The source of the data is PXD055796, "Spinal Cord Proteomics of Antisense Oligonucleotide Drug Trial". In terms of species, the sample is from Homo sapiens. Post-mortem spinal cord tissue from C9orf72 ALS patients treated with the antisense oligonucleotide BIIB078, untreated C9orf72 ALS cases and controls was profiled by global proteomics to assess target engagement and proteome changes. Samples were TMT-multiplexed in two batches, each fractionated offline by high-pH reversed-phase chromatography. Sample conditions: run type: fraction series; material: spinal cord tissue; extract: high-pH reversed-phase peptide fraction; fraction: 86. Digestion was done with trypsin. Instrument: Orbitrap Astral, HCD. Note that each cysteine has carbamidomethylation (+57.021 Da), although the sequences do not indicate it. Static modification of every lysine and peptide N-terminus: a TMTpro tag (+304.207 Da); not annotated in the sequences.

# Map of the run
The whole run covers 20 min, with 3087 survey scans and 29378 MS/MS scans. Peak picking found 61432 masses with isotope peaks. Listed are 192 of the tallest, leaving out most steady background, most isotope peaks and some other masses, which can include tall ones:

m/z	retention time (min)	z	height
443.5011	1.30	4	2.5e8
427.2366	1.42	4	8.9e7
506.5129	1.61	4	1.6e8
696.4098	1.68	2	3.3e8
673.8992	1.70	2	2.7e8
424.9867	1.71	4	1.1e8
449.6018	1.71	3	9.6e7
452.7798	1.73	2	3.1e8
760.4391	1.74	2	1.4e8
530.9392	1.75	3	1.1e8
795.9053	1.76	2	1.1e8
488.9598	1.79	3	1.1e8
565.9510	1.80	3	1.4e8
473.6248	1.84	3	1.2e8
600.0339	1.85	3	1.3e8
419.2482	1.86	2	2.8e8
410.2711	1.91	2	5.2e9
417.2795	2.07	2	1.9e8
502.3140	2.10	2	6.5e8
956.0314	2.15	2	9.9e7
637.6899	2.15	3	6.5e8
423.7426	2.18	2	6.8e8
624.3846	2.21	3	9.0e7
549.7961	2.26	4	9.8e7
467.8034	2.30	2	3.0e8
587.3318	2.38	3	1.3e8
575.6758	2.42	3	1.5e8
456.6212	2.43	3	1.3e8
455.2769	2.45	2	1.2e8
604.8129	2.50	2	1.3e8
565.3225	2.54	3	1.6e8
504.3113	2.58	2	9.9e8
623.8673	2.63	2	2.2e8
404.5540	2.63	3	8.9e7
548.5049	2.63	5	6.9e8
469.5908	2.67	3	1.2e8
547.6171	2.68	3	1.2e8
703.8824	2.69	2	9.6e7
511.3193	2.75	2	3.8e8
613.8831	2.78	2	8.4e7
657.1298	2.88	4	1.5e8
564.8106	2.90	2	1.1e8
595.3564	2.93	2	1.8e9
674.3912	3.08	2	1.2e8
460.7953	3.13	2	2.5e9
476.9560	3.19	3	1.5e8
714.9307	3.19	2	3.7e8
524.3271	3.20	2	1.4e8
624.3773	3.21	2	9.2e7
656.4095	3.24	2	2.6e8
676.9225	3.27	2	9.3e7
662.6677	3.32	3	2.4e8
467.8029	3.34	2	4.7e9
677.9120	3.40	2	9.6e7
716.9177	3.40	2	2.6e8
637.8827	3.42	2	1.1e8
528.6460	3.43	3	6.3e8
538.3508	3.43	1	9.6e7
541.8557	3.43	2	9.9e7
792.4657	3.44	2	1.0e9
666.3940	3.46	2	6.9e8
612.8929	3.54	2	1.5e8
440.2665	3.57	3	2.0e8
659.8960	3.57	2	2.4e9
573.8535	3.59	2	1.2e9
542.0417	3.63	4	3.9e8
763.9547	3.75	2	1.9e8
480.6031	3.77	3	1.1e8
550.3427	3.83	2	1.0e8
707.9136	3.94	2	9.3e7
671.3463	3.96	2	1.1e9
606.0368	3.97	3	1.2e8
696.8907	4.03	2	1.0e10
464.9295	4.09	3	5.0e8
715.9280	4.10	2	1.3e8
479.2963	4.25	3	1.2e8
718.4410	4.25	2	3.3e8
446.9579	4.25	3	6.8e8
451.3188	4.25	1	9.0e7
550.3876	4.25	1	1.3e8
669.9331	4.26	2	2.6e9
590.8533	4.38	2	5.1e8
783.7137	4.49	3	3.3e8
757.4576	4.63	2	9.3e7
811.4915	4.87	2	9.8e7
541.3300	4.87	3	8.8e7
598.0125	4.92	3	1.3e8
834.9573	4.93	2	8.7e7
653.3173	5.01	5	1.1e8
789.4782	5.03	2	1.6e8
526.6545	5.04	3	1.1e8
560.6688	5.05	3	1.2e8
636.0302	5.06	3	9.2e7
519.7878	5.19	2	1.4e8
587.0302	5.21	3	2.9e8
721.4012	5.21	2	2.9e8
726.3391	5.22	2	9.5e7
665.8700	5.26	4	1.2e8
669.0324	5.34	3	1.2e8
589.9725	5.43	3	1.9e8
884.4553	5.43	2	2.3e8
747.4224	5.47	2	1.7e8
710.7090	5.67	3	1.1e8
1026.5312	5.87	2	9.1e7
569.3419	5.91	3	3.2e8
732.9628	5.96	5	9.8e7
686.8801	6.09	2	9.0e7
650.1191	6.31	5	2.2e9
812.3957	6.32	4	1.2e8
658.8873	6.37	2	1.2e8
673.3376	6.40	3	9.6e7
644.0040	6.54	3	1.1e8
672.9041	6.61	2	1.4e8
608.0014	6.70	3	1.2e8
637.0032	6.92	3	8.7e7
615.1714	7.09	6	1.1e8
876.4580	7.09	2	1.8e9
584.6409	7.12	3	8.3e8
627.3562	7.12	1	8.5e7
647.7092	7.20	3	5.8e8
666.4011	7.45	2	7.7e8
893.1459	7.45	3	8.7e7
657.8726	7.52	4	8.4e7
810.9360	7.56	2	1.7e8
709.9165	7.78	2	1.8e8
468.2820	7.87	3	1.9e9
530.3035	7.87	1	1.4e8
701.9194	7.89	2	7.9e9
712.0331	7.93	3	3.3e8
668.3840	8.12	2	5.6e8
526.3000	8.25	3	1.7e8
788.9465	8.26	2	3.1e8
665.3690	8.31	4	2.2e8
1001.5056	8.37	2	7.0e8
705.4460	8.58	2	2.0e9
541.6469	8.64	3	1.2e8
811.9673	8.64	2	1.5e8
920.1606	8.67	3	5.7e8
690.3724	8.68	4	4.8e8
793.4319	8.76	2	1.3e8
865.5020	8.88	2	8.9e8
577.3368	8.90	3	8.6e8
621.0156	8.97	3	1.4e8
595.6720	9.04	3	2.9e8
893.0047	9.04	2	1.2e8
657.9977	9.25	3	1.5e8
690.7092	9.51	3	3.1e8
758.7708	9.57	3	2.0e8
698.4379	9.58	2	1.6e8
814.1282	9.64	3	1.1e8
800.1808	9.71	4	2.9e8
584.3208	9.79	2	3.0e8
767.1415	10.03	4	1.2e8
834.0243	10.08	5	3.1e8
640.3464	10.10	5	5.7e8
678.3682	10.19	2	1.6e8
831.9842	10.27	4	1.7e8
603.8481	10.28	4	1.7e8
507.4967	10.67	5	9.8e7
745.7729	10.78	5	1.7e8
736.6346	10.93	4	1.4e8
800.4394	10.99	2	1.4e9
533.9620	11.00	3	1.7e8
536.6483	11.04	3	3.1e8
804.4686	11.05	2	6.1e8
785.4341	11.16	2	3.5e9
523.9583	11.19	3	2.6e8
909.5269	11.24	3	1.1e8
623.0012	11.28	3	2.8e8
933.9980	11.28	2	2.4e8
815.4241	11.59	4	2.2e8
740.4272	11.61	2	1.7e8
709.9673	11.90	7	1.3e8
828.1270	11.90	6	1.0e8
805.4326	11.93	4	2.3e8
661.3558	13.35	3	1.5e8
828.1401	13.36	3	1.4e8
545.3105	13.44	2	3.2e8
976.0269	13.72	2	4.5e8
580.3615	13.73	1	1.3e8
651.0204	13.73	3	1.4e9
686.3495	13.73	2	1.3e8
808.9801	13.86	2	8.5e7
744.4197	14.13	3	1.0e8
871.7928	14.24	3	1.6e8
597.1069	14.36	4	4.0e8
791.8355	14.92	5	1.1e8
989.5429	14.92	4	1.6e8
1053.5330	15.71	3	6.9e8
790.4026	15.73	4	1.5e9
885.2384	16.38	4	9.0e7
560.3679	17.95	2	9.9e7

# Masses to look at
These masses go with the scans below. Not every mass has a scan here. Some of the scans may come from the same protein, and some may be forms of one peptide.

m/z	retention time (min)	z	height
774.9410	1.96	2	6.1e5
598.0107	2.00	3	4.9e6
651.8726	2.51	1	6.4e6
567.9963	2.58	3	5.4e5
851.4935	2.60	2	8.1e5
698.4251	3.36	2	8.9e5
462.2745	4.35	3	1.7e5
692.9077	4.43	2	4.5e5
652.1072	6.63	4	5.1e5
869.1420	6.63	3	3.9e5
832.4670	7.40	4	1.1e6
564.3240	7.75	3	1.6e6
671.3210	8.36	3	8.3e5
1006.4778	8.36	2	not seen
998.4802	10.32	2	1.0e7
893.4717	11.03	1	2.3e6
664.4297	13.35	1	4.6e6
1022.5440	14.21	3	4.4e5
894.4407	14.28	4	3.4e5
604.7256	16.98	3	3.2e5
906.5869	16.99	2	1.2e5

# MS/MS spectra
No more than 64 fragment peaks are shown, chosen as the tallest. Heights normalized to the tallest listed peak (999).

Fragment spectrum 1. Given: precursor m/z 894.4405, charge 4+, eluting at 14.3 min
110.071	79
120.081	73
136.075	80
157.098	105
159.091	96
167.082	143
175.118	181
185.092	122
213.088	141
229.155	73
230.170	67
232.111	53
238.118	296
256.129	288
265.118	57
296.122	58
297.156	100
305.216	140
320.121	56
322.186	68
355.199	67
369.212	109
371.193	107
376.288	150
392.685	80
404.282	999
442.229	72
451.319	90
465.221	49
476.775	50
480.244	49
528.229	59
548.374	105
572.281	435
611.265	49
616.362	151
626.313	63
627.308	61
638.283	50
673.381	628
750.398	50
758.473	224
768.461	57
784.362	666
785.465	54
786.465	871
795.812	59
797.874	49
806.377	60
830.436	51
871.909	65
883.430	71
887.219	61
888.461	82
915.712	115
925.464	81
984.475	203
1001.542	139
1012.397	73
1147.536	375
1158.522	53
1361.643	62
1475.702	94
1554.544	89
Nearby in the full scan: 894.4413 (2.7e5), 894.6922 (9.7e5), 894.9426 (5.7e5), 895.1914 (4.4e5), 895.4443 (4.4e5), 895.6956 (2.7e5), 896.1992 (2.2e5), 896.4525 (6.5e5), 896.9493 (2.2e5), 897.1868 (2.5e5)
Ion assignments: 175.118 y1 | 322.186 y2 | 572.281 y4 | 784.362 y6 | 392.685 y6++ | 883.430 y7 | 984.475 y8 | 1147.536 y9 | 806.377 y13++ | 404.282 b1 | 616.362 b3 | 673.381 b4 | 786.465 b5 | 797.874 y13-NH3++ | 768.461 b5-H2O | 376.288 a1 | 758.473 a5 | 157.098 internal-PS-CO | 167.082 internal-PS-H2O | 185.092 internal-PS | 213.088 internal-PD | 238.118 internal-PSA-H2O | 256.129 internal-PSA | 265.118 internal-YT | 355.199 internal-GLPS | 369.212 internal-LPSA | 371.193 internal-LEQ | 442.229 internal-ALEQ | 465.221 internal-HNNV | 480.244 internal-PDGLP | 626.313 internal-PSALEQ | 110.071 imm. H | 120.081 imm. F | 136.075 imm. Y | 305.216 whole tag
Match: VPDGLPSALEQLYM[Oxidation]EHNNVYTVPDSYFR
Confidence in the match: probable, 90%

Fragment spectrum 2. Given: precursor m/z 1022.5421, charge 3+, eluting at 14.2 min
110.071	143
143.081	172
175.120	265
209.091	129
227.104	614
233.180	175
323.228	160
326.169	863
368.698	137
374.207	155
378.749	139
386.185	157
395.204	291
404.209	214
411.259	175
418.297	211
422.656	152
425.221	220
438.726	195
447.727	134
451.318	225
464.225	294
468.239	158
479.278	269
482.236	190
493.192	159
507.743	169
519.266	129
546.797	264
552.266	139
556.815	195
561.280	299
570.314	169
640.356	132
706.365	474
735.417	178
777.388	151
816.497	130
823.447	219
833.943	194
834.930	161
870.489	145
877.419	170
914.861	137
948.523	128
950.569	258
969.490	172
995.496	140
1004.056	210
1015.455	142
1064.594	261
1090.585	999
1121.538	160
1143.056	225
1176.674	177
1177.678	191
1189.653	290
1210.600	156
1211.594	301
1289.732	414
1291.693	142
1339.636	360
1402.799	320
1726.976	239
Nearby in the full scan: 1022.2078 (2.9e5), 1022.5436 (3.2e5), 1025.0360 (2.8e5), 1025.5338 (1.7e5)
Ion assignments: 175.120 y1 | 1090.585 y9 | 1189.653 y10 | 1726.976 y15 | 706.365 b4 | 1210.600 b10 | 877.419 b6-NH3 | 1121.538 b9-H2O | 1211.594 b10 isotope
Match: SQDATSSSAAQPEVIVVPLYLVNTDR selected as M+1
Confidence in the match: possible, 60%

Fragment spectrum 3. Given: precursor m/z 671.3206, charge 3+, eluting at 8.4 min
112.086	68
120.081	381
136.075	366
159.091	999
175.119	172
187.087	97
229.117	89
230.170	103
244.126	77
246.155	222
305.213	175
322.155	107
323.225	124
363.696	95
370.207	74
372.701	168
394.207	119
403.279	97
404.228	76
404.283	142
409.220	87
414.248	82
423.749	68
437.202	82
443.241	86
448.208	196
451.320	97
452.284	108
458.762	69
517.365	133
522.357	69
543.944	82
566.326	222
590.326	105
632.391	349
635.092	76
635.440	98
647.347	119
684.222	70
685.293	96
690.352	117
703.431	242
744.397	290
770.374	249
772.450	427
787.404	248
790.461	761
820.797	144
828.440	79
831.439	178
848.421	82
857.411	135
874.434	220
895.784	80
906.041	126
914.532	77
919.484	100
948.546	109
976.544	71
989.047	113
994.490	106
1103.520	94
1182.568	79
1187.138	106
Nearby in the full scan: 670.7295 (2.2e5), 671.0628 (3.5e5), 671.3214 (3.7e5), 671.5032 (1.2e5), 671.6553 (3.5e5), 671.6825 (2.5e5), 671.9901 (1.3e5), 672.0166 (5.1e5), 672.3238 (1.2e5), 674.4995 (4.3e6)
Ion assignments: 175.119 y1 | 409.220 y3 | 685.293 y5 | 452.284 b1 | 566.326 b2 | 848.421 y7-CH4SO | 448.208 y7-NH3++ | 112.086 imm. R-NH3 | 120.081 imm. F | 305.213 whole tag
Match: FNFNGDTQVEM[Oxidation]SFR
Confidence in the match: probable, 90%

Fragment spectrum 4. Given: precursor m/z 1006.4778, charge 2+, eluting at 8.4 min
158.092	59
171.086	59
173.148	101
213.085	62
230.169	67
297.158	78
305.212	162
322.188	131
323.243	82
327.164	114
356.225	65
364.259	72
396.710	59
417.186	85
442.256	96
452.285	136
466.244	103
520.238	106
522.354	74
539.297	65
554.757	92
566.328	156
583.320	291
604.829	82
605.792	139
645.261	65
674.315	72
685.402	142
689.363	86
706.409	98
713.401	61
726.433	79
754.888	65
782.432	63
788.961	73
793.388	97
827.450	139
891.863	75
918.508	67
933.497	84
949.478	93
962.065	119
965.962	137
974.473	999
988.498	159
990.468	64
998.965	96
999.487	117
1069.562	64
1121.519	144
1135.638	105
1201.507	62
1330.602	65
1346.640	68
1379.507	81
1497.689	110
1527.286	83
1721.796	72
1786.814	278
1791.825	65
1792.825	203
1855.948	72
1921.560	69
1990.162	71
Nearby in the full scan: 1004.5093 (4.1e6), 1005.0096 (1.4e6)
Ion assignments: 322.188 y2 | 452.285 b1 | 566.328 b2 | 713.401 b3 | 827.450 b4 | 999.487 b6 | 158.092 y1-NH3 | 949.478 y8-CH4SO | 685.402 a3
Match: FNFNGDTQVEM[Oxidation]SFR
Confidence in the match: probable, 90%

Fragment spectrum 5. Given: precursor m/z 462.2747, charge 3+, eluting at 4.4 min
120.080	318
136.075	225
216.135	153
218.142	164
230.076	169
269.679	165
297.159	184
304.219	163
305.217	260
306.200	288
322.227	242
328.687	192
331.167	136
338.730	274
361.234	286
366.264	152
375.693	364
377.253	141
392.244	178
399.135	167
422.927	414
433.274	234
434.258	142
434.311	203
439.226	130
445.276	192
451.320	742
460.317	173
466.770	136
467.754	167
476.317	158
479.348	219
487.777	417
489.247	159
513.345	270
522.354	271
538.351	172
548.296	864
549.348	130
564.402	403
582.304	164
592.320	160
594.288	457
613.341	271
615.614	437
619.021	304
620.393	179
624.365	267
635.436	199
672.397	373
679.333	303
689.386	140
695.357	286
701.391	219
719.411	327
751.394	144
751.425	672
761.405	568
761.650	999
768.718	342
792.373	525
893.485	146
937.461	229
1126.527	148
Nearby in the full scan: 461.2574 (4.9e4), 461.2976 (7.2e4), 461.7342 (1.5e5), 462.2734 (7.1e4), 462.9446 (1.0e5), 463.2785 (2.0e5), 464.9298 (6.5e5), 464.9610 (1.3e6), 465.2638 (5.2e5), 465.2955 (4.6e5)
Ion assignments: 451.320 y1 | 564.402 y2 | 635.436 y3 | 433.274 b1 | 548.296 b2 | 679.333 b3
Match: QDMAALK
Confidence in the match: confident, 98%

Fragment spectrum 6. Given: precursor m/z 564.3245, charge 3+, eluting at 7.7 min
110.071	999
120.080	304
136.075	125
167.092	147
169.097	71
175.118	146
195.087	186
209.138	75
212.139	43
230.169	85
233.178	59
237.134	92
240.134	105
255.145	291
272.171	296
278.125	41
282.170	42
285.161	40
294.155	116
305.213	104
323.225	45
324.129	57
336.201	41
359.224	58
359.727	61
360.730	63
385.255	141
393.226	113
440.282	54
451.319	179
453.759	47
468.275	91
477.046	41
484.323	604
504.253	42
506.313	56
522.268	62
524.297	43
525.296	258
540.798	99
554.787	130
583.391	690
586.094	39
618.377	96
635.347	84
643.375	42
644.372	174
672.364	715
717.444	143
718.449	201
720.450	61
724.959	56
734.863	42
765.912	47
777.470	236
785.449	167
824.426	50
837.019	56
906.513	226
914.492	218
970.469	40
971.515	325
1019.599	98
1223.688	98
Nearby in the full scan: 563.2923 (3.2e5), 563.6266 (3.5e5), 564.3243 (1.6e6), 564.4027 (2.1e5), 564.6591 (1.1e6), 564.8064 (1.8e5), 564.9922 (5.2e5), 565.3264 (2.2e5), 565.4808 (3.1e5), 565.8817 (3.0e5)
Ion assignments: 175.118 y1 | 272.171 y2 | 385.255 y3 | 484.323 y4 | 583.391 y5 | 720.450 y6 | 360.730 y6++ | 777.470 y7 | 906.513 y8 | 453.759 y8++ | 1019.599 y9 | 1223.688 y11 | 468.275 b1 | 525.296 b2 | 672.364 b3 | 785.449 b4 | 914.492 b5 | 971.515 b6 | 554.787 b7++ | 255.145 y2-NH3 | 440.282 a1 | 644.372 a3 | 167.092 internal-GH-CO | 195.087 internal-GH | 209.138 internal-HV-CO | 237.134 internal-HV | 294.155 internal-GHV | 324.129 internal-EGH | 336.201 internal-HVV | 393.226 internal-GHVV | 110.071 imm. H | 120.080 imm. F | 136.075 imm. Y | 305.213 whole tag
Match: YGFIEGHVVIPR
Confidence in the match: confident, 99%

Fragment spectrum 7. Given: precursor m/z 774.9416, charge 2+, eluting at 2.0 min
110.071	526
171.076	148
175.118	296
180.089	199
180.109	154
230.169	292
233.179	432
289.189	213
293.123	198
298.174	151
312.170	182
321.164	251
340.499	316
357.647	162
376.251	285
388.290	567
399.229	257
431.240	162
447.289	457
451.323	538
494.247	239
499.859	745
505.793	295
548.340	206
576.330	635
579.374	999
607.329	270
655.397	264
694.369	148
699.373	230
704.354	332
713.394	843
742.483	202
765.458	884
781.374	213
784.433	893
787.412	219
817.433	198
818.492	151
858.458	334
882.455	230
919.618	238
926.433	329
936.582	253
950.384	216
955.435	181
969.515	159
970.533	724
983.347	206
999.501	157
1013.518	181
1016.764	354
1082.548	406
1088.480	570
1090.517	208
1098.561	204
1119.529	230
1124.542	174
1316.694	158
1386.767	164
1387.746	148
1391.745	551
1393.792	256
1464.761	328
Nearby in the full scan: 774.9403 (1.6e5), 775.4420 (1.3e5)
Ion assignments: 451.323 y1 | 579.374 y2 | 765.458 y3 | 376.251 b1 | 447.289 b2 | 576.330 b3 | 713.394 b4 | 784.433 b5 | 1098.561 b7 | 548.340 a3 | 110.071 imm. H
Match: AAEHAWQK
Confidence in the match: confident, 99%

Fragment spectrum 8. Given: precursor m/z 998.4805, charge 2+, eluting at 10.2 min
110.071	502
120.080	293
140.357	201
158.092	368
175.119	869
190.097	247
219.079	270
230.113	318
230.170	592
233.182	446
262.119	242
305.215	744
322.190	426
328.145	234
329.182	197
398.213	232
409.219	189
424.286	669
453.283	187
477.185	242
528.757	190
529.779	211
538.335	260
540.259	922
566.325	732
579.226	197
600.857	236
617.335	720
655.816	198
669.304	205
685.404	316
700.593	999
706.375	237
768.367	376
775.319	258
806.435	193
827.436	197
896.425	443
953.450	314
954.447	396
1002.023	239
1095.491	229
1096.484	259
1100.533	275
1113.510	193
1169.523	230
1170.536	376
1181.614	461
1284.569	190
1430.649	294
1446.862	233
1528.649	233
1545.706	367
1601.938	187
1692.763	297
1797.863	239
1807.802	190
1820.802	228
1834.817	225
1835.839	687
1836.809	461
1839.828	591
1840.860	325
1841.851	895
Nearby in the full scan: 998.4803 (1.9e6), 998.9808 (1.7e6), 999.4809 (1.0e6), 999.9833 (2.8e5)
Compared with scan 3, the neutral mass is about 15.99 Da lighter. Shared peaks include that scan's b2, y1 and y3. Moved by the same mass: scan 3's y5 to 669.304.
Ion assignments: 175.119 y1 | 322.190 y2 | 409.219 y3 | 540.259 y4 | 669.304 y5 | 768.367 y6 | 896.425 y7 | 1169.523 y10 | 566.325 b2 | 827.436 b4 | 1100.533 b7 | 158.092 y1-NH3 | 424.286 a1 | 538.335 a2 | 685.404 a3 | 329.182 internal-TQV | 120.080 imm. F | 305.215 whole tag
Match: FNFNGDTQVEMSFR
Confidence in the match: confident, 98%

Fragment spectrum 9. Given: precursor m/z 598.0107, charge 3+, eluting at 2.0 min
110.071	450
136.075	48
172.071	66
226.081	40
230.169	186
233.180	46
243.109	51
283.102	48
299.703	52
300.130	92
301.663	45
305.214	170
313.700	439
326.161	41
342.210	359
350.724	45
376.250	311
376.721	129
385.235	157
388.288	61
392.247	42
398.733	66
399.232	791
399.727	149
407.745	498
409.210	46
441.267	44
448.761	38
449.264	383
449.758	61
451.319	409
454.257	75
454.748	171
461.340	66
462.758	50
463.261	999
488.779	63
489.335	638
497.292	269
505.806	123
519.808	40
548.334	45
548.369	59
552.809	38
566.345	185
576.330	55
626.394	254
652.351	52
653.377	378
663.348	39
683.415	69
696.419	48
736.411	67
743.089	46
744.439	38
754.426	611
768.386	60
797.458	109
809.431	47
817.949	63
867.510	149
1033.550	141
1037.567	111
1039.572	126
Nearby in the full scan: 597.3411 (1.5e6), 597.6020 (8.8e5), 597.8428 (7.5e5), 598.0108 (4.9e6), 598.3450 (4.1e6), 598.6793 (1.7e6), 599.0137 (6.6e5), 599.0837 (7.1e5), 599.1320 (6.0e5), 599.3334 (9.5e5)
Ion assignments: 451.319 y1 | 566.345 y2 | 653.377 y3 | 754.426 y4 | 867.510 y5 | 652.351 y9++ | 376.250 b1 | 489.335 b2 | 626.394 b3 | 313.700 b3++ | 683.415 b4 | 342.210 b4++ | 797.458 b5 | 399.232 b5++ | 463.261 b6++ | 519.808 b7++ | 548.334 y2-H2O | 736.411 y4-H2O | 454.257 b6-H2O++ | 454.748 b6-NH3++ | 461.340 a2 | 172.071 internal-GN | 243.109 internal-NQ | 300.130 internal-GNQ | 110.071 imm. H | 305.214 whole tag
Match: ALHGNQITSDK
Confidence in the match: confident, 99%

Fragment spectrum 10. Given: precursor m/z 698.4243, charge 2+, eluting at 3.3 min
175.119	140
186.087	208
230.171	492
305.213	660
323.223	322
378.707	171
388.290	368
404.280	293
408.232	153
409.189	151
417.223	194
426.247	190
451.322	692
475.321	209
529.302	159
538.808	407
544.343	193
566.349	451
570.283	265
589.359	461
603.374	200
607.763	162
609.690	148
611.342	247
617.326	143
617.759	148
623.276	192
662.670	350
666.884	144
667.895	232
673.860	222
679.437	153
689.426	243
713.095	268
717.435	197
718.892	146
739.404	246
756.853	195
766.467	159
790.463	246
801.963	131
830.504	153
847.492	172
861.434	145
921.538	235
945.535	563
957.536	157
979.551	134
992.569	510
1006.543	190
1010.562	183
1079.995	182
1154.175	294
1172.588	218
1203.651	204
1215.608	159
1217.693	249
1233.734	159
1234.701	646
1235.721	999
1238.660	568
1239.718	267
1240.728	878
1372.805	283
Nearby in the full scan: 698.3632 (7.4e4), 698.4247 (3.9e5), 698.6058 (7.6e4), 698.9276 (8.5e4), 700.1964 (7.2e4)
Ion assignments: 451.322 y1 | 566.349 y2 | 679.437 y3 | 921.538 y5 | 992.569 y6 | 404.280 b1 | 475.321 b2 | 589.359 b3 | 717.435 b4 | 830.504 b5 | 945.535 b6 | 790.463 y4-NH3 | 689.426 prec-H2O++ | 305.213 whole tag
Match: VANQLDK
Confidence in the match: confident, 99%

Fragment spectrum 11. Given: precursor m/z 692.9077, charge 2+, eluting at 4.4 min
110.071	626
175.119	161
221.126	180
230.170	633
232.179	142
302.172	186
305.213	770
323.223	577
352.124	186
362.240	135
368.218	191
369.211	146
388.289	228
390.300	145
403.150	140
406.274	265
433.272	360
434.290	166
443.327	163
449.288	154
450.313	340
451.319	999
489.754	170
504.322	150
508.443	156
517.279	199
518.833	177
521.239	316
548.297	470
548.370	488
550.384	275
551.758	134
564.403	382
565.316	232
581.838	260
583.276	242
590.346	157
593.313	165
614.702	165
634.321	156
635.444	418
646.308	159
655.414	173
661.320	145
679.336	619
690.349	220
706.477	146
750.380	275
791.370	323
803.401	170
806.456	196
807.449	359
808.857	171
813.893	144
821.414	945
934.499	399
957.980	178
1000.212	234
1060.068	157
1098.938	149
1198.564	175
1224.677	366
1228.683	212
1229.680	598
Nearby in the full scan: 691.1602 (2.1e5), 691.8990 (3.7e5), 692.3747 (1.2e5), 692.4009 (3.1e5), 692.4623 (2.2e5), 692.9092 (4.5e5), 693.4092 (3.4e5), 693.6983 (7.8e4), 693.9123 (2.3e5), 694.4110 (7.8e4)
Same neutral mass as scan 5, at another charge and at about the same time. Recurring here: that scan's b1, b2, b3, y1, y2 and y3.
Ion assignments: 451.319 y1 | 564.403 y2 | 635.444 y3 | 706.477 y4 | 433.272 b1 | 548.297 b2 | 679.336 b3 | 750.380 b4 | 821.414 b5 | 934.499 b6 | 434.290 y1-NH3 | 661.320 b3-H2O | 803.401 b5-H2O | 305.213 whole tag
Match: QDMAALK
Confidence in the match: confident, 99%

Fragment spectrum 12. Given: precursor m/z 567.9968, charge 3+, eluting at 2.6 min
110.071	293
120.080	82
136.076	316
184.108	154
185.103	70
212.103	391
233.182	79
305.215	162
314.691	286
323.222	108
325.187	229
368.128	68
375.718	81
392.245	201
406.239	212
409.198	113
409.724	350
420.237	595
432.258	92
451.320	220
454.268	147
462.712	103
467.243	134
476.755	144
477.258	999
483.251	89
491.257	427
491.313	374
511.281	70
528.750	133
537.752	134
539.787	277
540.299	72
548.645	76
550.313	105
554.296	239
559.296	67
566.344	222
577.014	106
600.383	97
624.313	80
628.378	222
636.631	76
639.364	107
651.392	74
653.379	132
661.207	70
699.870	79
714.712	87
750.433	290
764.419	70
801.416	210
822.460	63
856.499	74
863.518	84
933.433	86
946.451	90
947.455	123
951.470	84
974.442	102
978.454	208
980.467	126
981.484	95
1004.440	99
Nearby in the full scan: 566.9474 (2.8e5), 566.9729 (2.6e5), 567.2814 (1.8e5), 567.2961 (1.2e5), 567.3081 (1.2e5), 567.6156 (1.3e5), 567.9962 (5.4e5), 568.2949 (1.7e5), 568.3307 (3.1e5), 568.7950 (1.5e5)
Ion assignments: 451.320 y1 | 566.344 y2 | 653.379 y3 | 750.433 y4 | 375.718 y4++ | 863.518 y5 | 432.258 y5++ | 392.245 b1 | 491.313 b2 | 628.378 b3 | 314.691 b3++ | 420.237 b5++ | 600.383 a3 | 325.187 internal-PNL | 110.071 imm. H | 305.215 whole tag
Match: SVHPNLPSDK
Confidence in the match: confident, 99%

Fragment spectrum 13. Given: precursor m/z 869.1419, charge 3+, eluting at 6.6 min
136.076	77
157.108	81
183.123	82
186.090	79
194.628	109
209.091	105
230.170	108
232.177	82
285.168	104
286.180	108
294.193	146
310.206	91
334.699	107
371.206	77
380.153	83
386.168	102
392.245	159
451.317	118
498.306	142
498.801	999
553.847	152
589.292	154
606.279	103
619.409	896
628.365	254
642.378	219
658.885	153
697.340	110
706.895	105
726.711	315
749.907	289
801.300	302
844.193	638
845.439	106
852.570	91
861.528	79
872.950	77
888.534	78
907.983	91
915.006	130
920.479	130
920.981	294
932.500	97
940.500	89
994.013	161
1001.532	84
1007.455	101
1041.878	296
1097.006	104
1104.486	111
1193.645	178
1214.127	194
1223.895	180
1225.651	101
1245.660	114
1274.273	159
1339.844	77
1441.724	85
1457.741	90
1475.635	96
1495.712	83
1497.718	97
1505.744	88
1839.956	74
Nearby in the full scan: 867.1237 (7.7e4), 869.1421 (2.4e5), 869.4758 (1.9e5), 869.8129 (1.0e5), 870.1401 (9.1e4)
Ion assignments: 451.317 y1 | 619.409 y3 | 310.206 y3++ | 861.528 y5 | 1193.645 y8 | 392.245 b1 | 498.801 b4++ | 642.378 b7++ | 706.895 b8++ | 872.950 b11++ | 994.013 b13++ | 1839.956 b12-H2O | 920.479 b12-H2O++ | 920.981 b12-NH3++
Match: SGKDGVMEMNSIEPAK
Confidence in the match: probable, 90%

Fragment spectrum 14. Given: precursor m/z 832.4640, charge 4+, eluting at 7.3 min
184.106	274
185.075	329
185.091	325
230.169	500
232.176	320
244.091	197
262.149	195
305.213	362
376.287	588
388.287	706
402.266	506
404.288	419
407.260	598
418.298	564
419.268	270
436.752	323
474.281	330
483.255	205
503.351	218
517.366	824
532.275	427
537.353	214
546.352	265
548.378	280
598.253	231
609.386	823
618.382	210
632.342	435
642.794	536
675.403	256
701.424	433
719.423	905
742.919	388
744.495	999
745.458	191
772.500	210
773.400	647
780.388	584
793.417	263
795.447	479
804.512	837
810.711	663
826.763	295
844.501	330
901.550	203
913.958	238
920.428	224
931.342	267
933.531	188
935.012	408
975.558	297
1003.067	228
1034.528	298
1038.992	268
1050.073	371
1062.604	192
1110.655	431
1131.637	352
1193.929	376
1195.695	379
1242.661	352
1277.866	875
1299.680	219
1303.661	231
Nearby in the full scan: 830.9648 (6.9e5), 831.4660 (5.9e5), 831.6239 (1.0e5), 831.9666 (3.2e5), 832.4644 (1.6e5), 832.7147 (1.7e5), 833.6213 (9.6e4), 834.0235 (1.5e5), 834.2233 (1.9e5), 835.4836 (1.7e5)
Ion assignments: 609.386 y3 | 795.447 y5 | 632.342 y10++ | 418.298 b1 | 517.366 b2 | 744.495 b4 | 1131.637 b9 | 975.558 y13-NH3++ | 305.213 whole tag
Match: LVINSGN[Deamidated]GAVEDRKPSGLNGEASK selected as M+1
Confidence in the match: possible, 45%

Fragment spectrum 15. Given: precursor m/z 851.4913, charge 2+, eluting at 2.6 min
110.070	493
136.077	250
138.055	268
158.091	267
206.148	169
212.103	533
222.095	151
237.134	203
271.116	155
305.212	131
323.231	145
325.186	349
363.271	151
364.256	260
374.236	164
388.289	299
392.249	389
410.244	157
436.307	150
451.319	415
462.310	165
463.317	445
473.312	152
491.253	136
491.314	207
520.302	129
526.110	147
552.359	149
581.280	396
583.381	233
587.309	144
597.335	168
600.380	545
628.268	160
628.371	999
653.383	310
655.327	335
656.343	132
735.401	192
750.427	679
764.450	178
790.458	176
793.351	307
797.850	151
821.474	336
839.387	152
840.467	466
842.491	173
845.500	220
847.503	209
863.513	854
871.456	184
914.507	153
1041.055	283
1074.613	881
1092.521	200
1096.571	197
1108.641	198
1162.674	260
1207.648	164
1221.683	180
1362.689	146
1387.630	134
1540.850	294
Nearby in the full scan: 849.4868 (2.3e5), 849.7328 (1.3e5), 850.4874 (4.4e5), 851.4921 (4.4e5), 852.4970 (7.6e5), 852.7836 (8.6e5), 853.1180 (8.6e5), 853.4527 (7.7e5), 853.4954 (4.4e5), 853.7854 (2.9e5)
Same neutral mass as scan 12, in a different charge state and at about the same time. Recurring here: that scan's b1, b2, b3, y1, y3, y4 and y5.
Ion assignments: 451.319 y1 | 653.383 y3 | 750.427 y4 | 863.513 y5 | 1074.613 y7 | 392.249 b1 | 491.314 b2 | 628.371 b3 | 845.500 y5-H2O | 597.335 y8-H2O++ | 473.312 b2-H2O | 364.256 a1 | 463.317 a2 | 600.380 a3 | 842.491 prec-H2O++ | 212.103 internal-PN | 237.134 internal-VH | 325.186 internal-PNL | 110.070 imm. H | 305.212 whole tag
Match: SVHPNLPSDK
Confidence in the match: confident, 99%

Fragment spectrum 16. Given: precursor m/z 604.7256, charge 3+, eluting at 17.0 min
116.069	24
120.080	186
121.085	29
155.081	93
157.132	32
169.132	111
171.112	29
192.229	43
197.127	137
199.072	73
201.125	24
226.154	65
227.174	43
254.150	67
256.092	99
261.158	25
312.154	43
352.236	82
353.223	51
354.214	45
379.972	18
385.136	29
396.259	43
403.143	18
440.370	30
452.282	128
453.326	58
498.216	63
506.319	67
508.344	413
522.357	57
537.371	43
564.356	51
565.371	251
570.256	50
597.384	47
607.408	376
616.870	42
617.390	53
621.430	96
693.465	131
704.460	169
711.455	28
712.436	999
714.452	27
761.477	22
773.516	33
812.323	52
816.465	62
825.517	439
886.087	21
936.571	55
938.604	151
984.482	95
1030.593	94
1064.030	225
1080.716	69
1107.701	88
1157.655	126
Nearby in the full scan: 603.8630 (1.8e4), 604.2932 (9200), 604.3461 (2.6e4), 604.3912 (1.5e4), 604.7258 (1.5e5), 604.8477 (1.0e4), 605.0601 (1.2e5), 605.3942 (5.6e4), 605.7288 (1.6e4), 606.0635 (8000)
Ion assignments: 508.344 y2 | 607.408 y3 | 704.460 y4 | 761.477 y5 | 452.282 b1 | 565.371 b2 | 712.436 b3 | 825.517 b4 | 938.604 b5 | 537.371 a2 | 155.081 internal-GP | 169.132 internal-PV-CO | 171.112 internal-LG | 197.127 internal-PV | 227.174 internal-IL | 254.150 internal-GPV | 261.158 internal-LF | 120.080 imm. F | 121.085 imm. F isotope
Match: FLFILLGPVGK
Confidence in the match: confident, 99%

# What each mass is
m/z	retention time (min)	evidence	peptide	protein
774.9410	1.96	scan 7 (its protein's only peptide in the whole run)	AAEHAWQK	USP8 (rests on one peptide)
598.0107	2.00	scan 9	ALHGNQITSDK	FMOD
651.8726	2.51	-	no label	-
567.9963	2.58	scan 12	SVHPNLPSDK	SORBS1
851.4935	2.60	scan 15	SVHPNLPSDK	SORBS1
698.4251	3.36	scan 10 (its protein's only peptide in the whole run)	VANQLDK	MTSS1 (rests on one peptide)
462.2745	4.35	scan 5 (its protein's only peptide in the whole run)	QDMAALK	CARS2 (rests on one peptide)
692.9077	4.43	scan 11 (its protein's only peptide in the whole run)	QDMAALK	CARS2 (rests on one peptide)
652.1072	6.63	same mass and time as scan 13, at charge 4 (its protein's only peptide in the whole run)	SGKDGVMEMNSIEPAK	SLC2A3 (rests on one peptide)
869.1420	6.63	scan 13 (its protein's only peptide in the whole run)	SGKDGVMEMNSIEPAK	SLC2A3 (rests on one peptide)
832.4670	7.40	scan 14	LVINSGN[Deamidated]GAVEDRKPSGLNGEASK selected as M+1 (only a guess)	CD44, if the peptide is right
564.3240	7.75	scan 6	YGFIEGHVVIPR	CD44
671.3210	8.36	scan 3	FNFNGDTQVEM[Oxidation]SFR	SORBS1
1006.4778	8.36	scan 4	FNFNGDTQVEM[Oxidation]SFR	SORBS1
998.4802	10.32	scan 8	FNFNGDTQVEMSFR	SORBS1
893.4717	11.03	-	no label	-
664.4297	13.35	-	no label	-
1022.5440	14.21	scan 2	SQDATSSSAAQPEVIVVPLYLVNTDR selected as M+1 (uncertain)	SORBS1, if the peptide is right
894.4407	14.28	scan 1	VPDGLPSALEQLYM[Oxidation]EHNNVYTVPDSYFR	FMOD
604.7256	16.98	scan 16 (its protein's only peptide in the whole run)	FLFILLGPVGK	SLC4A8 (rests on one peptide)
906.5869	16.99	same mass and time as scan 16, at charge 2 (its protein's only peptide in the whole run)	FLFILLGPVGK	SLC4A8 (rests on one peptide)

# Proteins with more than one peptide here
- Scans 1 and 9: 2 peptides of Fibromodulin (FMOD, Q06828). These scans cover residues 135-145 and 238-265 of its 376 residues.
- Scans 3, 4, 8, 12 and 15: 2 peptides of Sorbin and SH3 domain-containing protein 1 (SORBS1, Q9BX66). These scans cover residues 136-145 and 876-889 of its 1292 residues. Scan 2 may belong here too.